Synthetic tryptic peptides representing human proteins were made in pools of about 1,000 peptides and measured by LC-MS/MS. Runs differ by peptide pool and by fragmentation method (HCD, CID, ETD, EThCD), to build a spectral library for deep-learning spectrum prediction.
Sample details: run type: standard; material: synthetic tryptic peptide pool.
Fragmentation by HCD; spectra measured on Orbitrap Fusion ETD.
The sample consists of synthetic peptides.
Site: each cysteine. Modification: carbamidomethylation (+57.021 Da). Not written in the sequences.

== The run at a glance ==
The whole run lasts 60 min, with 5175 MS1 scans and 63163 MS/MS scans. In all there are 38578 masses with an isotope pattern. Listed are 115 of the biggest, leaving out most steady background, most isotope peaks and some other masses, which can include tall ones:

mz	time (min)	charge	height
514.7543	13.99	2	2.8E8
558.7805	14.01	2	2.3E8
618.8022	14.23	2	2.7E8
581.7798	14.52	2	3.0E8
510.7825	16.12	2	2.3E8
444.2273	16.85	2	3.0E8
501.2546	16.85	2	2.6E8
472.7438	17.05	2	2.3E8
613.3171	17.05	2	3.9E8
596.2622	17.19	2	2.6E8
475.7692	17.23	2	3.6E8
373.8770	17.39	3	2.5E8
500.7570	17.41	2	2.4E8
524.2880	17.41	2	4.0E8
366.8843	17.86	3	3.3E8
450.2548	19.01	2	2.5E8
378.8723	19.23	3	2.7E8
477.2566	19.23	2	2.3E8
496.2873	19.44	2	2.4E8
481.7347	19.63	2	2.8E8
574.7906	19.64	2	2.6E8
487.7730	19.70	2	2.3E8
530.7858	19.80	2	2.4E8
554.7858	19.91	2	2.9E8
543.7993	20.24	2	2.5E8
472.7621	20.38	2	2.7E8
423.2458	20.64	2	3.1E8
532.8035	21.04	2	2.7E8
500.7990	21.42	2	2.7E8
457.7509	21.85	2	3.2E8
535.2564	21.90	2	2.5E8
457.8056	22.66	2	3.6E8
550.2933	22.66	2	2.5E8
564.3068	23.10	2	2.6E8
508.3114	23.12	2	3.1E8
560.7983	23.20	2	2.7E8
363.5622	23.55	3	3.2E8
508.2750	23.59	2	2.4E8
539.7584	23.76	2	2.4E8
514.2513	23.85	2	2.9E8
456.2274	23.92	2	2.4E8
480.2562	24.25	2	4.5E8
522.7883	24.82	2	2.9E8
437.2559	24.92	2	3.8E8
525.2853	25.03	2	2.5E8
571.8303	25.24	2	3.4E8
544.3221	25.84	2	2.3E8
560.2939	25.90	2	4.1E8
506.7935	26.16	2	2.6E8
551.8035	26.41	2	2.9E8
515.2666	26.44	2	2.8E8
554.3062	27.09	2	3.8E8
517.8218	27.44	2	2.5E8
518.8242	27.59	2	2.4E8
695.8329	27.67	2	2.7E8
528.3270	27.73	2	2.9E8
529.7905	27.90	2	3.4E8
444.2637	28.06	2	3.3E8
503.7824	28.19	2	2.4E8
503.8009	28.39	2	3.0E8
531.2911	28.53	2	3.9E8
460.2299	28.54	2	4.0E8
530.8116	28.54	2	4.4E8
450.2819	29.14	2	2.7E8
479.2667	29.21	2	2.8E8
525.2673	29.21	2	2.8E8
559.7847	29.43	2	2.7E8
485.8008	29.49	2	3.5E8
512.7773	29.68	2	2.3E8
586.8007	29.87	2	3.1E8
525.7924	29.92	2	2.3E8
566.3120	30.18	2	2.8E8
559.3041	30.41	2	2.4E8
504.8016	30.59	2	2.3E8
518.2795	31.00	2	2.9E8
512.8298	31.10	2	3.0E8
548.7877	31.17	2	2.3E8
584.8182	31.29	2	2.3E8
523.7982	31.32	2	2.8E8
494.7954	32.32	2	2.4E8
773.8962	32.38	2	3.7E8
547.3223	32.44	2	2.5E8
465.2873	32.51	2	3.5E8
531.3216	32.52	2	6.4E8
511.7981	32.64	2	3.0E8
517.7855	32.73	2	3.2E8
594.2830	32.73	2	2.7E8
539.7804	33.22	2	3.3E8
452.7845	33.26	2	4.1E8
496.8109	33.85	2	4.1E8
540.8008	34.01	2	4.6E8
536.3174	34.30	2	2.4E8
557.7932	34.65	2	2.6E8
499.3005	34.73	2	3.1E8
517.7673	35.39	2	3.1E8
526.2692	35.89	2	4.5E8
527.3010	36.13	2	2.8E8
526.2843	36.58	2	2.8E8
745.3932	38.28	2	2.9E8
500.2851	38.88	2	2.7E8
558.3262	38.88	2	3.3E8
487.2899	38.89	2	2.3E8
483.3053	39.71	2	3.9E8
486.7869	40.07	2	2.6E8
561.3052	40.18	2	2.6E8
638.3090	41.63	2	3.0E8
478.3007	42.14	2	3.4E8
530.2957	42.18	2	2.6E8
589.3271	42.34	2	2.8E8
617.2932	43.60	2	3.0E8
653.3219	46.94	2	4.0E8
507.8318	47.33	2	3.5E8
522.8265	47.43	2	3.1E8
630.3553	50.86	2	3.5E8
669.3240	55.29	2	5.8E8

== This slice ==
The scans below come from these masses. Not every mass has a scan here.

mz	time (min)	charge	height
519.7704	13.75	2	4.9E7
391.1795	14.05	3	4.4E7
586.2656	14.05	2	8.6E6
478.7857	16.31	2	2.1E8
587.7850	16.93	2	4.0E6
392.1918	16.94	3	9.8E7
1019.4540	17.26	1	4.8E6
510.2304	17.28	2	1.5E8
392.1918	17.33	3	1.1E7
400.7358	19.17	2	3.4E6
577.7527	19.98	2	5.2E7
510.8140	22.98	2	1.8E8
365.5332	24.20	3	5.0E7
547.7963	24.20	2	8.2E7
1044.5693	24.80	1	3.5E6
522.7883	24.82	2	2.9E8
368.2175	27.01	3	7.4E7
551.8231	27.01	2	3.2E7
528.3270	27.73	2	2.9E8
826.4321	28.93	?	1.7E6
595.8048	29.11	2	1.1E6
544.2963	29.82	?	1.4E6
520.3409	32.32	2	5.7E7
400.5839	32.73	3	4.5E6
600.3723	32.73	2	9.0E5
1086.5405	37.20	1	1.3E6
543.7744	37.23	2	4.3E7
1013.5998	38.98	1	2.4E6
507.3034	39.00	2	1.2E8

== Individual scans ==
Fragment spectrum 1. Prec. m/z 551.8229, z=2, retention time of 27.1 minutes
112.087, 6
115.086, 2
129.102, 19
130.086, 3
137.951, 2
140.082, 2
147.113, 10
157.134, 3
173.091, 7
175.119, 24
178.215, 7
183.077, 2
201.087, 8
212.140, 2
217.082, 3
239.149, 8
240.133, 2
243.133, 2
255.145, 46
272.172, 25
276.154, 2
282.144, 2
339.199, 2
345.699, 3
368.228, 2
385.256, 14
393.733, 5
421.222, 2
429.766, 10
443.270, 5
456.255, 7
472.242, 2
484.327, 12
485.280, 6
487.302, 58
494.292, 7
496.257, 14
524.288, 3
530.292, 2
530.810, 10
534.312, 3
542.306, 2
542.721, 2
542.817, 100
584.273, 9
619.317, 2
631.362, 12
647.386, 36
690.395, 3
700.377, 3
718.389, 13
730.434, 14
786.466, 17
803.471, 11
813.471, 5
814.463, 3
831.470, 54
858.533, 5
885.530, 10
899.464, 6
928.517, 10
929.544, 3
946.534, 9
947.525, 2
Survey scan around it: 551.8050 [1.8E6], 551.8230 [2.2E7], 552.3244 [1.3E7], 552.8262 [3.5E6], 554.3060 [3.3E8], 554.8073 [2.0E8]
Sequences that fit:
* EAVRYVLPR, very strong
Assigned peaks:
ion	m/z
immonium R-17	112.09
a2	173.09
y1	175.12
b2-18	183.08
b2	201.09
y2-17	255.15
y2	272.17
b3-18	282.14
y3-17	368.23
y3	385.26
y6-17^2	393.73
y7-17^2	443.27
b4	456.26
y4	484.33
y8^2	487.30
precursor-18^2	542.82
b5	619.32
y5	647.39
a6	690.40
b6-18	700.38
b6	718.39
y6-17	786.47
a7	803.47
b7-18	813.47
b7-18+i	814.46
b7	831.47
y7-17	885.53
b8	928.52
Another precursor seems to contribute: DEKVLELEK (2+), giving y1 147.11, y2 276.15, b4 472.24, y5 631.36, y6 730.43, y7 858.53

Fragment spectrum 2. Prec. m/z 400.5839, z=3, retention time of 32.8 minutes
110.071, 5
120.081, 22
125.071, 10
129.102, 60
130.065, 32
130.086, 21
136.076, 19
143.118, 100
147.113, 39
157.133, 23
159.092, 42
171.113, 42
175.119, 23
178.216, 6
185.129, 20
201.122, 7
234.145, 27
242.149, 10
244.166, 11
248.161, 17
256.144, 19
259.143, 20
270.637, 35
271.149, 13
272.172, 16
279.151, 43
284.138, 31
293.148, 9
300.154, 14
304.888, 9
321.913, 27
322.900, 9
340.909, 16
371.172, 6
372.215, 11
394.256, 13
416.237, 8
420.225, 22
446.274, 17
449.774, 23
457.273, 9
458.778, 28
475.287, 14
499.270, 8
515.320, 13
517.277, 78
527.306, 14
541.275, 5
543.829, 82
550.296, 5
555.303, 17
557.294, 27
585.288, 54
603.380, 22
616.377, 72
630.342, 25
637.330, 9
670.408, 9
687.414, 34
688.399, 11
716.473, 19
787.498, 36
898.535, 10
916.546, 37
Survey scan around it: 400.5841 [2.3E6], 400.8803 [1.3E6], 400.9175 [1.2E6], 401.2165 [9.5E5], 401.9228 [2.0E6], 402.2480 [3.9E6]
Sequences that fit:
* IGIEALKQVTK, very strong
Assigned peaks:
ion	m/z
y1-18	129.10
y1-17	130.09
a2	143.12
y1	147.11
b2	171.11
y2	248.16
int GIE	300.15
y7^2	394.26
y8-18^2	449.77
y4-18	457.27
y8^2	458.78
y4	475.29
y9^2	515.32
y10^2	543.83
y5	603.38
y6	716.47
y7	787.50
y8-18	898.54
y8	916.55

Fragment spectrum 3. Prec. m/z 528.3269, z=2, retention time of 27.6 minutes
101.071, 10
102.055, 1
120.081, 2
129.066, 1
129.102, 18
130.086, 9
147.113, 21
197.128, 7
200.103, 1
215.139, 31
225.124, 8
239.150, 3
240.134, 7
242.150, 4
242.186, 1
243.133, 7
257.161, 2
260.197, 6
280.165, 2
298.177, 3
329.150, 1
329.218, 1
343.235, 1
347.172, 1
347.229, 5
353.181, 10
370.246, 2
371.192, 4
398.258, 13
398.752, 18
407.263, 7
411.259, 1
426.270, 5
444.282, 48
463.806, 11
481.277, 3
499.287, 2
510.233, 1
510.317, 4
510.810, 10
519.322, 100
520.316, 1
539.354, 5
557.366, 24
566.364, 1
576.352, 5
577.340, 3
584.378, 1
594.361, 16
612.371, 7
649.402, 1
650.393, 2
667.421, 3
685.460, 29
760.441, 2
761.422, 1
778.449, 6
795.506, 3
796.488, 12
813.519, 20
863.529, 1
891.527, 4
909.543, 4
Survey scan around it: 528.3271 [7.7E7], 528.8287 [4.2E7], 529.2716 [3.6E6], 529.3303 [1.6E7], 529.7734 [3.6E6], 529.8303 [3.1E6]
Sequences that fit:
* ELQKLPSLK, very strong
Assigned peaks:
ion	m/z
immonium Q	101.07
a1	102.06
y1-18	129.10
y1-17	130.09
y1	147.11
a2	215.14
b2-18	225.12
int LQ	242.15
y2-18	242.19
b2	243.13
int QK	257.16
y2	260.20
b5-17^2	298.18
y3-18	329.22
y6^2	343.24
y3	347.23
b3-18	353.18
int LQK	370.25
b3	371.19
y7-18^2	398.26
y7-17^2	398.75
y7^2	407.26
int LPSL	411.26
y4-18	426.27
y4	444.28
y8^2	463.81
b4-18	481.28
b4	499.29
precursor-18^2	519.32
y5-18	539.35
y5	557.37
a5	584.38
b5-18	594.36
b5	612.37
y6	685.46
b7-18	778.45
y7-18	795.51
y7	813.52
b8-18	891.53
b8	909.54

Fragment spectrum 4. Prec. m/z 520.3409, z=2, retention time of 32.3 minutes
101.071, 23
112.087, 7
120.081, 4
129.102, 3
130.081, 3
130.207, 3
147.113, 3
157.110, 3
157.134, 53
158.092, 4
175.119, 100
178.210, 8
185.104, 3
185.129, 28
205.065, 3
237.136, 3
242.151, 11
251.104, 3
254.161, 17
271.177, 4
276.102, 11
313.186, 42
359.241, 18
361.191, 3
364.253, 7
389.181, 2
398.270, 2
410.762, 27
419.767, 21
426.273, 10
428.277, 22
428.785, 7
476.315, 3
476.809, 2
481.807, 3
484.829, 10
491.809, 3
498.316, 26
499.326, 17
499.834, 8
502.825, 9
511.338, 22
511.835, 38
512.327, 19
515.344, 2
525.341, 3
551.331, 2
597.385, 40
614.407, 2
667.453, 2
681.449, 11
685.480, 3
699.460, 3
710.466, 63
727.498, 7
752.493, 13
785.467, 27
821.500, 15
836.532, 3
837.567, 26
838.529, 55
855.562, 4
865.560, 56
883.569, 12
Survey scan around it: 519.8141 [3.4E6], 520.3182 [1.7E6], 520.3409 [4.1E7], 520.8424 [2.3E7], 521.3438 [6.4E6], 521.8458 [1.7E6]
Sequences that fit:
* ALQLVRALR, very strong
Assigned peaks:
ion	m/z
immonium Q	101.07
immonium R-17	112.09
y1-18	157.11
a2	157.13
y1-17	158.09
y1	175.12
b2	185.13
int LQ	242.15
y2-17	271.18
b3	313.19
y3	359.24
y6^2	364.25
y7-17^2	419.77
b4	426.27
y7^2	428.28
y7^2+i	428.79
y8-17^2	476.32
y8-17^2+i	476.81
y8^2	484.83
y4-17	498.32
y4-17+i	499.33
precursor-18^2	511.34
precursor-17^2	511.84
y4	515.34
b5	525.34
y5-17	597.39
y5	614.41
b6	681.45
y6-17	710.47
y6	727.50
b7	752.49
a8	837.57
y7-17	838.53
y7	855.56
b8	865.56

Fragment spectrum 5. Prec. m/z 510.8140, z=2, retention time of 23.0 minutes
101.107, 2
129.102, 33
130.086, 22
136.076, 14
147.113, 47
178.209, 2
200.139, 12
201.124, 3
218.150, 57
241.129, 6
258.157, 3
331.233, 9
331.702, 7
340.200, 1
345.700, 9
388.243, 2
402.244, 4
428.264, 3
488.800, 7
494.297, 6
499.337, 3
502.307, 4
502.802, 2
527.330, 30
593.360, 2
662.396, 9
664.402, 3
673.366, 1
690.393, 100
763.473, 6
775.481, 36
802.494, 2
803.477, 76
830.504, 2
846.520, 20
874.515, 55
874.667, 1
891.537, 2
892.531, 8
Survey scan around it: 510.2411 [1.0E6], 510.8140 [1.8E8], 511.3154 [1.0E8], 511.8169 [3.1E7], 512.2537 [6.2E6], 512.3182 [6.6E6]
Sequences that fit:
* TRVAVYIAK, very strong
Assigned peaks:
ion	m/z
immonium K	101.11
y1-18	129.10
y1-17	130.09
immonium Y	136.08
y1	147.11
y2-18	200.14
y2-17	201.12
y2	218.15
b2-17	241.13
b2	258.16
y3	331.23
b3-17	340.20
b6^2	345.70
b7^2	402.24
b4	428.26
y4	494.30
a5	499.34
b5	527.33
y5	593.36
a6	662.40
y6	664.40
b6-17	673.37
b6	690.39
y7	763.47
a7	775.48
b7	803.48
a8	846.52
b8	874.52

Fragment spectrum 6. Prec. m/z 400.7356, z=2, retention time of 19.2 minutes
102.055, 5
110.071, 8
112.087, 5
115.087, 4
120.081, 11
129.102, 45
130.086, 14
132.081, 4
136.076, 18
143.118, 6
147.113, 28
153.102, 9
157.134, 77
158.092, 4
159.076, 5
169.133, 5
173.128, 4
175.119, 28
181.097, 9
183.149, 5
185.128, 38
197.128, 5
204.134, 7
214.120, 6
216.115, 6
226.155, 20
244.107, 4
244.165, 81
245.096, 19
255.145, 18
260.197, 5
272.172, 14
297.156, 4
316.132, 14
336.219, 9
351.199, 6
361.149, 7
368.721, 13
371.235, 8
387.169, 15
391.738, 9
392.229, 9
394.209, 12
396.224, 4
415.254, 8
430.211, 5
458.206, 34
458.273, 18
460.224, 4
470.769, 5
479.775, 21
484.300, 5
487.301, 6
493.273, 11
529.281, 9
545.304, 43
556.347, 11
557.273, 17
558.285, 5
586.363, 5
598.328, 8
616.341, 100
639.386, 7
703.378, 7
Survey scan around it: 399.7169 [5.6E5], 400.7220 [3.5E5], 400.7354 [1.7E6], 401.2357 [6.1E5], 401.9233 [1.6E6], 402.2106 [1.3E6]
Sequences that fit:
* ALASSVPR, very strong
Assigned peaks:
ion	m/z
immonium R-17	112.09
a2	157.13
y1-17	158.09
int AS	159.08
int VP-28	169.13
y1	175.12
b2	185.13
int VP	197.13
y2-17	255.15
y2	272.17
y3	371.24
y4	458.27
y5	545.30
y6-18	598.33
y6	616.34

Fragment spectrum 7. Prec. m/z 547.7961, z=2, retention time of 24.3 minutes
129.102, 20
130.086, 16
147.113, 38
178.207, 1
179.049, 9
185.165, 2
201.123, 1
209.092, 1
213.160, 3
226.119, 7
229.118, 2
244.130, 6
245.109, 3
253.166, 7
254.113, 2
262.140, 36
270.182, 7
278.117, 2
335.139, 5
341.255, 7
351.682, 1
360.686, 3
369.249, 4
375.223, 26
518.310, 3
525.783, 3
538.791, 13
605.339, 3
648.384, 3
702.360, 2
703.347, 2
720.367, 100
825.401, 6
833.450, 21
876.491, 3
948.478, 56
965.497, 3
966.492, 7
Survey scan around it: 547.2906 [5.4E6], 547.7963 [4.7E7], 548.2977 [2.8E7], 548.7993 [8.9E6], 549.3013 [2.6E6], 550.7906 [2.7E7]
Sequences that fit:
* LRTFSDIDK, very strong
Assigned peaks:
ion	m/z
y1-18	129.10
y1-17	130.09
y1	147.11
int DI-28	201.12
int DI	229.12
y2-18	244.13
b2-17	253.17
y2	262.14
b6-18^2	351.68
b6^2	360.69
y3	375.22
b4	518.31
precursor-18^2	538.79
b5	605.34
b6-18	702.36
b6-17	703.35
b6	720.37
y7	825.40
b7	833.45
b8	948.48

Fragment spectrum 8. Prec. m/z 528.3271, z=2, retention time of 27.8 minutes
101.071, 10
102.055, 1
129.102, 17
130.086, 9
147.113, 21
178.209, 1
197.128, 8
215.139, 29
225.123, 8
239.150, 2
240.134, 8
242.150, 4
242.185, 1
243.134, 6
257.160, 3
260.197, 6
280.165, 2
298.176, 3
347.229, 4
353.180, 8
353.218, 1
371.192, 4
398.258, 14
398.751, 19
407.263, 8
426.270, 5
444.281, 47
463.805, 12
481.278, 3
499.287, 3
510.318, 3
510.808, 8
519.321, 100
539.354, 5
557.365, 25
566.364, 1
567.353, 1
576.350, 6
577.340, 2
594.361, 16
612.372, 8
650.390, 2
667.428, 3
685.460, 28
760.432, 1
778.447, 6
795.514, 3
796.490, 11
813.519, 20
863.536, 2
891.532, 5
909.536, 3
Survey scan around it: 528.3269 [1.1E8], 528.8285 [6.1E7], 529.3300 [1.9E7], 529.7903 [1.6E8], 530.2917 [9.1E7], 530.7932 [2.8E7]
Same precursor as scan 3 and at about the same time. The peaks in common include that scan's y2, y3, y4, y5, y6, y7, y7^2 and y8^2.
Sequences that fit:
* ELQKLPSLK, very strong
Assigned peaks:
ion	m/z
immonium Q	101.07
a1	102.06
y1-18	129.10
y1-17	130.09
y1	147.11
a2	215.14
b2-18	225.12
int LQ	242.15
y2-18	242.19
b2	243.13
int QK	257.16
y2	260.20
b5-17^2	298.18
y3	347.23
b3-18	353.18
b3	371.19
y7-18^2	398.26
y7-17^2	398.75
y7^2	407.26
y4-18	426.27
y4	444.28
y8^2	463.81
b4-18	481.28
b4	499.29
precursor-18^2	519.32
y5-18	539.35
y5	557.37
b5-18	594.36
b5	612.37
y6	685.46
b7-18	778.45
y7-18	795.51
y7-17	796.49
y7	813.52
b8-18	891.53
b8	909.54

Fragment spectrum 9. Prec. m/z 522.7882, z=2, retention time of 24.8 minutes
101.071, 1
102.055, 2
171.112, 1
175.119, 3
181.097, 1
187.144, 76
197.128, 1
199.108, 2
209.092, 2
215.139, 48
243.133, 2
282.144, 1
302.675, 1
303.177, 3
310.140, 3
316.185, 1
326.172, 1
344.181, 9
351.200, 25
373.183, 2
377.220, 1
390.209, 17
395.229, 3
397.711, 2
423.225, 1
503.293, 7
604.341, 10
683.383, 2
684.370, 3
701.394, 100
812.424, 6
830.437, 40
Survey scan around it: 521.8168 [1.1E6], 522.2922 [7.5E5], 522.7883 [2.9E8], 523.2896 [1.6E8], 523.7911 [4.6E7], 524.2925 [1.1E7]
Sequences that fit:
* TLEPTLSQR, very strong
Assigned peaks:
ion	m/z
immonium Q	101.07
immonium E	102.06
int PT-28	171.11
y1	175.12
int PT-18	181.10
a2	187.14
b2-18	197.13
int PT	199.11
b2	215.14
int LE	243.13
y5^2	302.68
y2	303.18
a3	316.19
b3-18	326.17
b3	344.18
y6^2	351.20
y3-17	373.18
y3	390.21
b4-18	423.23
y4	503.29
y5	604.34
y6-18	683.38
y6-17	684.37
y6	701.39
y7-18	812.42
y7	830.44

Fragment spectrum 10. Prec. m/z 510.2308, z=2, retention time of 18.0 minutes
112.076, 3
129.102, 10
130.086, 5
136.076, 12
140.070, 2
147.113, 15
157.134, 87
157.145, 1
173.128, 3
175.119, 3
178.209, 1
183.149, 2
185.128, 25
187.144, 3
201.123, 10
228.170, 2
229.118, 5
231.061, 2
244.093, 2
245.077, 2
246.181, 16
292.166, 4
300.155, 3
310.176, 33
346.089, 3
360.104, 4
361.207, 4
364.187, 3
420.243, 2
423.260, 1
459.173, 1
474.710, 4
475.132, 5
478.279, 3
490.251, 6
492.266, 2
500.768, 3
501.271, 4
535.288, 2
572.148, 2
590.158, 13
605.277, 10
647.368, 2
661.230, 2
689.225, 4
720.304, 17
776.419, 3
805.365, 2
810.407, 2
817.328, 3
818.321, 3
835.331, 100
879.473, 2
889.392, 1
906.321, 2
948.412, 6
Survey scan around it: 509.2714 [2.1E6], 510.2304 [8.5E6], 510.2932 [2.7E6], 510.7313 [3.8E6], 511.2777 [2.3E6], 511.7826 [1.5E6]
Sequences that fit:
* ALDDDEDVK, very strong
Assigned peaks:
ion	m/z
y1-18	129.10
y1-17	130.09
y1	147.11
a2	157.13
b2	185.13
int LD-28	201.12
y2-18	228.17
int LD	229.12
int DD	231.06
int DE	245.08
y2	246.18
b3	300.16
int DDD	346.09
int DDE	360.10
y3	361.21
int LDDD	459.17
y8^2	474.71
int DDDE	475.13
y4	490.25
y5	605.28
y6	720.30
y7-18	817.33
y7-18+i	818.32
y7	835.33
y8	948.41

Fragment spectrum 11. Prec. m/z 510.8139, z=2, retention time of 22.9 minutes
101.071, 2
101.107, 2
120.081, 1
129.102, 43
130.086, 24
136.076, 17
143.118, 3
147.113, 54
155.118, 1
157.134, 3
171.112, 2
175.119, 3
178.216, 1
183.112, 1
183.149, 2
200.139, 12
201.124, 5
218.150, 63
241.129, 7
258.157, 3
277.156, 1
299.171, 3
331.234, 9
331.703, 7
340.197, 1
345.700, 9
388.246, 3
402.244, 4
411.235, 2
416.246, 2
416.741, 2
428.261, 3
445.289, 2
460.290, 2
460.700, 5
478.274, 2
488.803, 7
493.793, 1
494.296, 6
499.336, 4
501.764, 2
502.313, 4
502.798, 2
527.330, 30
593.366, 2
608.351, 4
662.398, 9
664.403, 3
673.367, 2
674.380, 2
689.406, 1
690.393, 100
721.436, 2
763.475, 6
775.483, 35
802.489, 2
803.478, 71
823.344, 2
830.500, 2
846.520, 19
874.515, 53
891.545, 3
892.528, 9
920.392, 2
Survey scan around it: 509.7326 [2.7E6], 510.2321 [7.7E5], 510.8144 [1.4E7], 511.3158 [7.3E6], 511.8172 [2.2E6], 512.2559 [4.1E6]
The same precursor as scan 5 and at about the same time. Shared peaks include that scan's b8, y1, y2, y3, y4, y5, y6 and y7.
Sequences that fit:
* TRVAVYIAK, very strong
Assigned peaks:
ion	m/z
immonium K	101.11
y1-18	129.10
y1-17	130.09
immonium Y	136.08
int VA-28	143.12
y1	147.11
int VA	171.11
y2-18	200.14
y2-17	201.12
y2	218.15
b2-17	241.13
b2	258.16
int YI	277.16
y3	331.23
b3-17	340.20
b6^2	345.70
b7^2	402.24
b4-17	411.24
b4	428.26
y8^2	460.29
y4	494.30
a5	499.34
b5	527.33
y5	593.37
a6	662.40
y6	664.40
b6-17	673.37
b6-17+i	674.38
b6	690.39
y7	763.48
a7	775.48
b7	803.48
a8	846.52
b8	874.52

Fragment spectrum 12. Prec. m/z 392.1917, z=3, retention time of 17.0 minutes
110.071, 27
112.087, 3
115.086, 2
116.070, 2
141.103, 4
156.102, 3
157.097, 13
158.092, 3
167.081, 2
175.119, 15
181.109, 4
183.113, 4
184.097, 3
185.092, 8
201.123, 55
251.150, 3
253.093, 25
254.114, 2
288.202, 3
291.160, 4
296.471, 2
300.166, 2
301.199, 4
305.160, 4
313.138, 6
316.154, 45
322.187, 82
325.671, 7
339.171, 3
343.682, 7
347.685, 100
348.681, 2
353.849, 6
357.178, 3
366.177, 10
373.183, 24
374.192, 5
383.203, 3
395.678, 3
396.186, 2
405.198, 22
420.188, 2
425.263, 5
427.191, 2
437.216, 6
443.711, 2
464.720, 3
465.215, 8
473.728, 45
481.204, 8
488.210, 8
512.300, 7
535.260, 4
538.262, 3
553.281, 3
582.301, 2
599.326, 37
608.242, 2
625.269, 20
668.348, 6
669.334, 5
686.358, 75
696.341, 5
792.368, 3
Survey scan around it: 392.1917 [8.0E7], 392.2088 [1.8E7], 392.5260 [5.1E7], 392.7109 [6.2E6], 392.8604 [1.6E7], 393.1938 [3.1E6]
Sequences that fit:
* DLHDTRDFR, very strong
Assigned peaks:
ion	m/z
immonium H	110.07
immonium R-17	112.09
y1-17	158.09
y1	175.12
a2	201.12
int LH	251.15
int HD	253.09
y2-17	305.16
y7^3	316.15
y2	322.19
y5-17^2	339.17
y5^2	347.69
y8^3	353.85
b3	366.18
int DTR	373.18
int DTR+i	374.19
y6^2	405.20
y3-17	420.19
b7^2	427.19
y3	437.22
y7-18^2	464.72
y7-17^2	465.22
y7^2	473.73
b4	481.20
int DTRD	488.21
y6-17	792.37

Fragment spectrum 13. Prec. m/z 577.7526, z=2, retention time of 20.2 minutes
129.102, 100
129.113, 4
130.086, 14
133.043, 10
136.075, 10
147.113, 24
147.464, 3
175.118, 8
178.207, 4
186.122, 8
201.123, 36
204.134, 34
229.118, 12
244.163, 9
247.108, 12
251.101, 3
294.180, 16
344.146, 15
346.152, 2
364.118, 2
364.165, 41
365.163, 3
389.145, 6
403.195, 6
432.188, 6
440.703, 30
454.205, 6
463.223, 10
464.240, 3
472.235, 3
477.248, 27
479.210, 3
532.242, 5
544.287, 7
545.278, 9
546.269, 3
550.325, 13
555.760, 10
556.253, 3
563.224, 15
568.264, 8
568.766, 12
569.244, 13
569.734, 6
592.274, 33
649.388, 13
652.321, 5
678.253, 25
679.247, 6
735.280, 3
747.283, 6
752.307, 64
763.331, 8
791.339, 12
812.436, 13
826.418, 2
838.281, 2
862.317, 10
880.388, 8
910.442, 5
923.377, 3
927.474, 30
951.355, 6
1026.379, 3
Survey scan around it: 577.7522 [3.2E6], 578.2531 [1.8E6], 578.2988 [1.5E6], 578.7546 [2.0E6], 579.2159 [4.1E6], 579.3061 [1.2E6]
Sequences that fit:
* (pyro)-QYKCDICGK, very strong
Assigned peaks:
ion	m/z
y1-18	129.10
y1-17	130.09
immonium C(cam)	133.04
immonium Y	136.08
y1	147.11
y2-18	186.12
int DI-28	201.12
y2	204.13
int DI	229.12
a2	247.11
y3-18	346.15
y3	364.17
y3+i	365.16
int CDI	389.15
b3	403.20
y7-17^2	432.19
y7^2	440.70
y4	477.25
b4	563.22
precursor-17^2	569.24
y5	592.27
b5	678.25
b5+i	679.25
y6-17	735.28
y6	752.31
a6	763.33
b6	791.34
y7	880.39
a7	923.38
b7	951.36

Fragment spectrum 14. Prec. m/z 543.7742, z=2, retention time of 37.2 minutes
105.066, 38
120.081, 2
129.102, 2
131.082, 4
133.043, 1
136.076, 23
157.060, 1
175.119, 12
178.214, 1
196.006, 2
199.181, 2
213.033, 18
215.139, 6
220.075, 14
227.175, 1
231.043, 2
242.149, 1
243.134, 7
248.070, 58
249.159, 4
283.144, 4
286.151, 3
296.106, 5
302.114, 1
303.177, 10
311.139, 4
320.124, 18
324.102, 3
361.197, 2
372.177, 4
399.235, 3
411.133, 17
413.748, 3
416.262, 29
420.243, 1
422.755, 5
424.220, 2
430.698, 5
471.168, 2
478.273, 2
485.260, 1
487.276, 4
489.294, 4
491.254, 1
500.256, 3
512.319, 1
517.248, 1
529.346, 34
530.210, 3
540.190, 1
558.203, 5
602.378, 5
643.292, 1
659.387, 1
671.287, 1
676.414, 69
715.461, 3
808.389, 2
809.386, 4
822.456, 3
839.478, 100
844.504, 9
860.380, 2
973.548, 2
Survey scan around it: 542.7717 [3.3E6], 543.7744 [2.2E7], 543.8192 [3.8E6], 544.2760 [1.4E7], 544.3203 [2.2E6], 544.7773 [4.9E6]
Sequences that fit:
* SCYFILQR, very strong
Assigned peaks:
ion	m/z
immonium F	120.08
immonium C(cam)	133.04
immonium Y	136.08
y1	175.12
int IL-28	199.18
a2	220.08
int IL	227.18
int LQ	242.15
b2	248.07
int YF-28	283.14
y2-17	286.15
int CY-28	296.11
y2	303.18
int YF	311.14
int CY	324.10
y3-17	399.24
b3	411.13
y3	416.26
y6^2	420.24
int YFI	424.22
int CYF	471.17
y7^2	500.26
y4-17	512.32
y4	529.35
a4	530.21
b4-18	540.19
b4	558.20
a5	643.29
y5-17	659.39
b5	671.29
y5	676.41
y6-17	822.46
y6	839.48

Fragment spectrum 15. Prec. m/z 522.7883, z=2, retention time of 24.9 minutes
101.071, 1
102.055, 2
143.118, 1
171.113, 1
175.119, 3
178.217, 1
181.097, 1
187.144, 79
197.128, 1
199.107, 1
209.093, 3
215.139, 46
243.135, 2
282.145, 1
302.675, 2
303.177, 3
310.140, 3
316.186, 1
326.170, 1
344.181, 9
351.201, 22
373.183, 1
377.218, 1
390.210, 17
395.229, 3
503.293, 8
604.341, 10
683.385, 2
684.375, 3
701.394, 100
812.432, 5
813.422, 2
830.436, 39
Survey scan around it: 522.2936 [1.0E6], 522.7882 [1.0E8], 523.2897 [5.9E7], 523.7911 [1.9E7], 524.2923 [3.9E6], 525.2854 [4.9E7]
The same precursor as scan 9 and at about the same time. Shared peaks include scan 9's y2, y3, y4, y5, y5^2, y6, y6^2 and y7.
Sequences that fit:
* TLEPTLSQR, very strong
Assigned peaks:
ion	m/z
immonium Q	101.07
immonium E	102.06
int PT-28	171.11
y1	175.12
int PT-18	181.10
a2	187.14
b2-18	197.13
int PT	199.11
b2	215.14
int LE	243.14
y5^2	302.68
y2	303.18
a3	316.19
b3-18	326.17
b3	344.18
y6^2	351.20
y3-17	373.18
y3	390.21
y4	503.29
y5	604.34
y6-18	683.39
y6	701.39
y7-18	812.43
y7-18+i	813.42
y7	830.44

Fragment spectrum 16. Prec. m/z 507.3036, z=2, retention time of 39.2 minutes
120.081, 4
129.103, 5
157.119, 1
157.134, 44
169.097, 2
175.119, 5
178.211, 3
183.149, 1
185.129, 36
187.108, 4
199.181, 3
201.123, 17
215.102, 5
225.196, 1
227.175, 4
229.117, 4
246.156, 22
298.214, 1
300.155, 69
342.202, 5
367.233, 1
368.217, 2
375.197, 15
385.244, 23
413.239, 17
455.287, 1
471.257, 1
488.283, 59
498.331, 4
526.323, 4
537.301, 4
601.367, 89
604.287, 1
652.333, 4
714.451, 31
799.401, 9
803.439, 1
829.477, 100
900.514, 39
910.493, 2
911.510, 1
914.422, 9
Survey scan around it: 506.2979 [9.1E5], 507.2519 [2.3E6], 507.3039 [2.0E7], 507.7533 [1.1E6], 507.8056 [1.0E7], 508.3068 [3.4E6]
Sequences that fit:
* LADIILEAR, very strong
Assigned peaks:
ion	m/z
a2	157.13
y1	175.12
b2	185.13
int II-28	199.18
int DI-28	201.12
int II	227.18
int DI	229.12
y2	246.16
b3	300.16
int DII	342.20
y3	375.20
a4	385.24
b4	413.24
int DIIL	455.29
y4-17	471.26
y4	488.28
a5	498.33
b5	526.32
y5	601.37
y6	714.45
y7	829.48
y8	900.51

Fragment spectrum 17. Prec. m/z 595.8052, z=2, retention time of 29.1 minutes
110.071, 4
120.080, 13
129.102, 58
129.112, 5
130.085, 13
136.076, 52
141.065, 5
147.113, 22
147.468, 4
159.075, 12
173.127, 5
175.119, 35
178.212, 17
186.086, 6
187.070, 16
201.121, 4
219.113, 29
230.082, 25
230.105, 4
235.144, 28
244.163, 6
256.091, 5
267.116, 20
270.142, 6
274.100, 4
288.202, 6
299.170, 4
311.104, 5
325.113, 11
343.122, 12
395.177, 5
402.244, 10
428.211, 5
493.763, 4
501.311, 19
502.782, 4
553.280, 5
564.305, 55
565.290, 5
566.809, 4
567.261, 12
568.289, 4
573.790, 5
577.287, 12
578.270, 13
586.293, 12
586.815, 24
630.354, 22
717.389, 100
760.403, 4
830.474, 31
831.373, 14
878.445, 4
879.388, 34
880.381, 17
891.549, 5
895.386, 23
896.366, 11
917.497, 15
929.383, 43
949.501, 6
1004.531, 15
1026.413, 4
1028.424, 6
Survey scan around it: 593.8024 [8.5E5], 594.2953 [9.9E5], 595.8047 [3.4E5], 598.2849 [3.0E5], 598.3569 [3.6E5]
Sequences that fit:
* ADSSLSEVNLR, very strong
Assigned peaks:
ion	m/z
immonium R	129.11
a2	159.08
y1	175.12
b2	187.07
b3-18	256.09
b3	274.10
y2	288.20
b4-18	343.12
y3	402.24
y9-18^2	493.76
y4	501.31
y9^2	502.78
y5	630.35
y6	717.39
y7	830.47
y8	917.50
y9	1004.53

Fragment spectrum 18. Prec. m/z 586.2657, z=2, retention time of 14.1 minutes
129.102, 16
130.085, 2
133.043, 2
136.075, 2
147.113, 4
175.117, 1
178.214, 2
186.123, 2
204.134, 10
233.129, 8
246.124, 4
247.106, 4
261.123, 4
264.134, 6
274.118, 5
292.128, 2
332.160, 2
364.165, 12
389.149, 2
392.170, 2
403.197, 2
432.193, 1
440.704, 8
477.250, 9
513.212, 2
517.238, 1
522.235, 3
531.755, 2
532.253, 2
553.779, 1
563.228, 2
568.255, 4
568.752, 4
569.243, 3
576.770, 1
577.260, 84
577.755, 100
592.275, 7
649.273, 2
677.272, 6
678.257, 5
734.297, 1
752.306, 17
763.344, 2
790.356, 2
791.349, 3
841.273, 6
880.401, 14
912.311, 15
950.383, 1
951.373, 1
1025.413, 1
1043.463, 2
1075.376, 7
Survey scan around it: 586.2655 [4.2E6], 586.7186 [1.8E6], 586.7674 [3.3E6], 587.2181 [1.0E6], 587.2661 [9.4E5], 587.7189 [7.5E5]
Compared with scan 13, the neutral mass is about 17.03 Da heavier. The peaks in common include scan 13's y1, y2, y3, y4, y5, y6, y7 and y7^2.
Sequences that fit:
* QYKCDICGK, very strong
Assigned peaks:
ion	m/z
y1-18	129.10
y1-17	130.09
immonium C(cam)	133.04
immonium Y	136.08
y1	147.11
y2-18	186.12
y2	204.13
a2	264.13
b2-18	274.12
b2	292.13
y3	364.17
int CDI	389.15
b3-17	403.20
y7-17^2	432.19
y7^2	440.70
y4	477.25
b8^2	513.21
int KCDI	517.24
y8^2	522.24
b4-17	563.23
precursor-18^2	577.26
precursor-17^2	577.76
y5	592.28
b5-18	677.27
b5-17	678.26
y6-18	734.30
y6	752.31
b6-18	790.36
y7	880.40
b7-18	950.38
b7-17	951.37
b8	1025.41
y8	1043.46

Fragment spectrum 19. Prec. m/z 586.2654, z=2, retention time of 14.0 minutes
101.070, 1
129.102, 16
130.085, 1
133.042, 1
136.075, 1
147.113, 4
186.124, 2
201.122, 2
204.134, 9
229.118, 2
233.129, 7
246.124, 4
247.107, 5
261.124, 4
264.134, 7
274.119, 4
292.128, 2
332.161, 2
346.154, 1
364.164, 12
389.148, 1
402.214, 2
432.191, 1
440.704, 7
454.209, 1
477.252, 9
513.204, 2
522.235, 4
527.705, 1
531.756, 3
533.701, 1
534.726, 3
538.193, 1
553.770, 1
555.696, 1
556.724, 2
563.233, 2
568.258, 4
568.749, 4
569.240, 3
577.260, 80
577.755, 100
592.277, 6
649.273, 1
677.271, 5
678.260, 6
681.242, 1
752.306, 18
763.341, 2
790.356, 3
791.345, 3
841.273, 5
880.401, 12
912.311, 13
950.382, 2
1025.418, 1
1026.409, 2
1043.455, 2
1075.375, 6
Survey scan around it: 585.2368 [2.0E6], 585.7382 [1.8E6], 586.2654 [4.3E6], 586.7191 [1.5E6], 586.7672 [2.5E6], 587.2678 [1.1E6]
The same precursor as scan 18 and at about the same time. Recurring here: scan 18's y3, y4, y5, y6, y7, y7^2, y8 and y8^2.
Sequences that fit:
* QYKCDICGK, very strong
Assigned peaks:
ion	m/z
a1	101.07
y1-18	129.10
y1-17	130.09
immonium C(cam)	133.04
immonium Y	136.08
y1	147.11
y2-18	186.12
int DI-28	201.12
y2	204.13
int DI	229.12
a2	264.13
b2-18	274.12
b2	292.13
y3-18	346.15
y3	364.16
int CDI	389.15
b3-18	402.21
y7-17^2	432.19
y7^2	440.70
y4	477.25
y8^2	522.24
b4-17	563.23
precursor-18^2	577.26
precursor-17^2	577.76
y5	592.28
b5-18	677.27
b5-17	678.26
y6	752.31
b6-18	790.36
b6-17	791.35
y7	880.40
b7-18	950.38
b8	1025.42
y8	1043.46

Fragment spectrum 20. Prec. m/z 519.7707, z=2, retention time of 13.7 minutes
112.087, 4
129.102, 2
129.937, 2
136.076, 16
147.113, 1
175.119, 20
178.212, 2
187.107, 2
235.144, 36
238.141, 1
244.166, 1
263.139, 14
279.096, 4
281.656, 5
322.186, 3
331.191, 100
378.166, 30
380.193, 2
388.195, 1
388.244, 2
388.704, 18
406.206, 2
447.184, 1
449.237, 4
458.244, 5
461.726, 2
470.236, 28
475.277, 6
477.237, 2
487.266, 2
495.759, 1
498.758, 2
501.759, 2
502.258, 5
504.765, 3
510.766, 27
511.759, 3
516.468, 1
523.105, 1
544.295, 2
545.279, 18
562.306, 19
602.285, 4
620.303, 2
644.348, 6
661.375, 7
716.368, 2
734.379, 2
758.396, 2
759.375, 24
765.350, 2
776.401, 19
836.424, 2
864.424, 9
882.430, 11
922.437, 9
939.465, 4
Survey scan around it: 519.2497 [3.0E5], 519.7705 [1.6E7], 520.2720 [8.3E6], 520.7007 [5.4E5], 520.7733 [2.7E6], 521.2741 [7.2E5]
Sequences that fit:
* VYDVSSGRR, very strong
Assigned peaks:
ion	m/z
immonium R-17	112.09
immonium Y	136.08
y1	175.12
int VS	187.11
a2	235.14
y4^2	238.14
b2	263.14
int YD	279.10
y5^2	281.66
y6-18^2	322.19
y6^2	331.19
b3	378.17
y7-17^2	380.19
int SSGR	388.20
y3	388.24
y7^2	388.70
a4	449.24
y4-17	458.24
y8-17^2	461.73
y8^2	470.24
y4	475.28
b4	477.24
precursor-18^2	510.77
y5-18	544.30
y5-17	545.28
y5	562.31
y6-17	644.35
y6	661.38
y7-18	758.40
y7-17	759.38
y7	776.40
a8	836.42
b8	864.42
y8-17	922.44
y8	939.47

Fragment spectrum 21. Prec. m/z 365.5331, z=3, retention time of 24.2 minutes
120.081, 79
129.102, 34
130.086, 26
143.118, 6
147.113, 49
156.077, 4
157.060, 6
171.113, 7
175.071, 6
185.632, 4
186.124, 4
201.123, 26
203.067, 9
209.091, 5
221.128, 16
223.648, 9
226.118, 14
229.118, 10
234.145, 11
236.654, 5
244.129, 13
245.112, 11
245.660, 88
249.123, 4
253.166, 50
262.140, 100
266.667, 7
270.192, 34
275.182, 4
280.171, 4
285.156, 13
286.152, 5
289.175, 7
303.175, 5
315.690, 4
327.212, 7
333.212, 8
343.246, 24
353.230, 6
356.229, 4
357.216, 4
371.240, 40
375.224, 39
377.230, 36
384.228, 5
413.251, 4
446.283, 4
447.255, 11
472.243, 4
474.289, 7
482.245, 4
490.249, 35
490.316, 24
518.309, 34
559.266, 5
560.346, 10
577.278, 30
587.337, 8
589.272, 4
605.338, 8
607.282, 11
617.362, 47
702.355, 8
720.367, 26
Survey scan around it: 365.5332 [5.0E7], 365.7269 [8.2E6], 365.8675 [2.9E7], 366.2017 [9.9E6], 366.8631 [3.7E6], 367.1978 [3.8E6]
The same neutral mass as scan 7, at another charge and at about the same time. Shared peaks include that scan's b4, b5, b6, y1, y2 and y3.
Sequences that fit:
* LRTFSDIDK, very strong
Assigned peaks:
ion	m/z
immonium F	120.08
y1-18	129.10
y1-17	130.09
y1	147.11
int SD-28	175.07
b3^2	186.12
int DI-28	201.12
int SD	203.07
int TF-28	221.13
int DI	229.12
y2-18	244.13
y2-17	245.11
int TF	249.12
b2-17	253.17
y2	262.14
b2	270.19
b5^2	303.18
a3	343.25
b3-18	353.23
y3-18	357.22
b3	371.24
y3	375.22
y4-18	472.24
y8-18^2	482.25
y4	490.25
a4	490.32
b4	518.31
y5	577.28
b5	605.34
b6-18	702.36
b6	720.37

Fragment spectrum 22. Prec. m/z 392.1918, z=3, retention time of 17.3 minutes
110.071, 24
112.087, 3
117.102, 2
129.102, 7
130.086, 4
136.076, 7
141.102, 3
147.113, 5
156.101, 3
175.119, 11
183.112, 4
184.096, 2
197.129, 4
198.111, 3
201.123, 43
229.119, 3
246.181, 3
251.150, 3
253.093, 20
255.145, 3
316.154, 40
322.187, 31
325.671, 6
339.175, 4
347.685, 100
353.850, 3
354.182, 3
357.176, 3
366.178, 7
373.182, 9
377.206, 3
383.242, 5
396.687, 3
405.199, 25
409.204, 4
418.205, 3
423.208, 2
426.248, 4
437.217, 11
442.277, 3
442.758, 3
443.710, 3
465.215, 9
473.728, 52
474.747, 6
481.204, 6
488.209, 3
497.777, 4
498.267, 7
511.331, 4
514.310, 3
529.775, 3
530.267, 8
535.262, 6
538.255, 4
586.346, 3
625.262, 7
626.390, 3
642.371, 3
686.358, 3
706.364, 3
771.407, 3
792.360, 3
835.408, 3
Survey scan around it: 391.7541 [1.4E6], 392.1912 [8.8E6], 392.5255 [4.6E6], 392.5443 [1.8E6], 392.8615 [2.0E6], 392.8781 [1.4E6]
The same precursor as scan 12 and at about the same time. Shared peaks include that scan's y1, y2, y3, y5^2, y6^2, y7^2, y7^3 and y8^3.
Sequences that fit:
* DLHDTRDFR, very strong
Assigned peaks:
ion	m/z
immonium H	110.07
immonium R-17	112.09
y1	175.12
a2	201.12
b2	229.12
int LH	251.15
int HD	253.09
y7^3	316.15
y2	322.19
y5-17^2	339.18
y5^2	347.69
y8^3	353.85
y8^3+i	354.18
b3	366.18
int DTR	373.18
y6-17^2	396.69
y6^2	405.20
y3	437.22
y7-17^2	465.22
y7^2	473.73
b4	481.20
int DTRD	488.21
y8^2	530.27
y6-17	792.36

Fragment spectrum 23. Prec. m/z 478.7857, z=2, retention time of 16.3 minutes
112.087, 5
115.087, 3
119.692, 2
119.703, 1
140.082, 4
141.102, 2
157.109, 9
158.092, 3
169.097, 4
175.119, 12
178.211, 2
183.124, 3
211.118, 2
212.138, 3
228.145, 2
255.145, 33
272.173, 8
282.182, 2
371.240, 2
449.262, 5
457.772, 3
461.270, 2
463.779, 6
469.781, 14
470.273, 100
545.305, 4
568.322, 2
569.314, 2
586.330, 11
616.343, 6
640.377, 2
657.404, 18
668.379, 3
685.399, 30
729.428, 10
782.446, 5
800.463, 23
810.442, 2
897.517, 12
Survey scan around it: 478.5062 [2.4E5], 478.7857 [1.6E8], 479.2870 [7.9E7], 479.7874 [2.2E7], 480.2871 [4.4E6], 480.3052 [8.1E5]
Compared with scan 6, the neutral mass is about 156.10 Da heavier. Recurring here: scan 6's y1, y2, y3, y5 and y6.
Sequences that fit:
* RALASSVPR, very strong
Assigned peaks:
ion	m/z
immonium R-17	112.09
y1-18	157.11
y1-17	158.09
y1	175.12
b2-17	211.12
b2	228.15
y2-17	255.15
y2	272.17
y3	371.24
precursor-18^2	469.78
precursor-17^2	470.27
y5	545.31
b6-18	568.32
b6	586.33
y6	616.34
a7	657.40
b7-17	668.38
b7	685.40
y7	729.43
b8	782.45
y8	800.46

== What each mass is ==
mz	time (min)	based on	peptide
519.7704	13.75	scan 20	VYDVSSGRR
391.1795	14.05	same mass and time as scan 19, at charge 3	QYKCDICGK
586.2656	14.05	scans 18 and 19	QYKCDICGK
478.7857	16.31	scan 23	RALASSVPR
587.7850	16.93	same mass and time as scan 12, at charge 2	DLHDTRDFR
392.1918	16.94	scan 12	DLHDTRDFR
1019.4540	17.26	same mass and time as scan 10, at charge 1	ALDDDEDVK
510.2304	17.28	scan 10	ALDDDEDVK
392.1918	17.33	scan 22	DLHDTRDFR
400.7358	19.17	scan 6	ALASSVPR
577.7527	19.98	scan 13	(pyro)-QYKCDICGK
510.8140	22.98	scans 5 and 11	TRVAVYIAK
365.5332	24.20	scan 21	LRTFSDIDK
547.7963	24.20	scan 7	LRTFSDIDK
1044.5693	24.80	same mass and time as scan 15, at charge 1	TLEPTLSQR
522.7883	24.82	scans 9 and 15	TLEPTLSQR
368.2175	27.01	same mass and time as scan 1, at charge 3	EAVRYVLPR
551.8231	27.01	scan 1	EAVRYVLPR
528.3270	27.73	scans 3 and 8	ELQKLPSLK
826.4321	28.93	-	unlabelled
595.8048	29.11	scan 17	ADSSLSEVNLR
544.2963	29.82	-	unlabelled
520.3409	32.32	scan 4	ALQLVRALR
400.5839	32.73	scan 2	IGIEALKQVTK
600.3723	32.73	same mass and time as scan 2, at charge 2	IGIEALKQVTK
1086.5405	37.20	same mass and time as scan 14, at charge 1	SCYFILQR
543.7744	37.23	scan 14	SCYFILQR
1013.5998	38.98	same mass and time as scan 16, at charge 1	LADIILEAR
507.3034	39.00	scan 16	LADIILEAR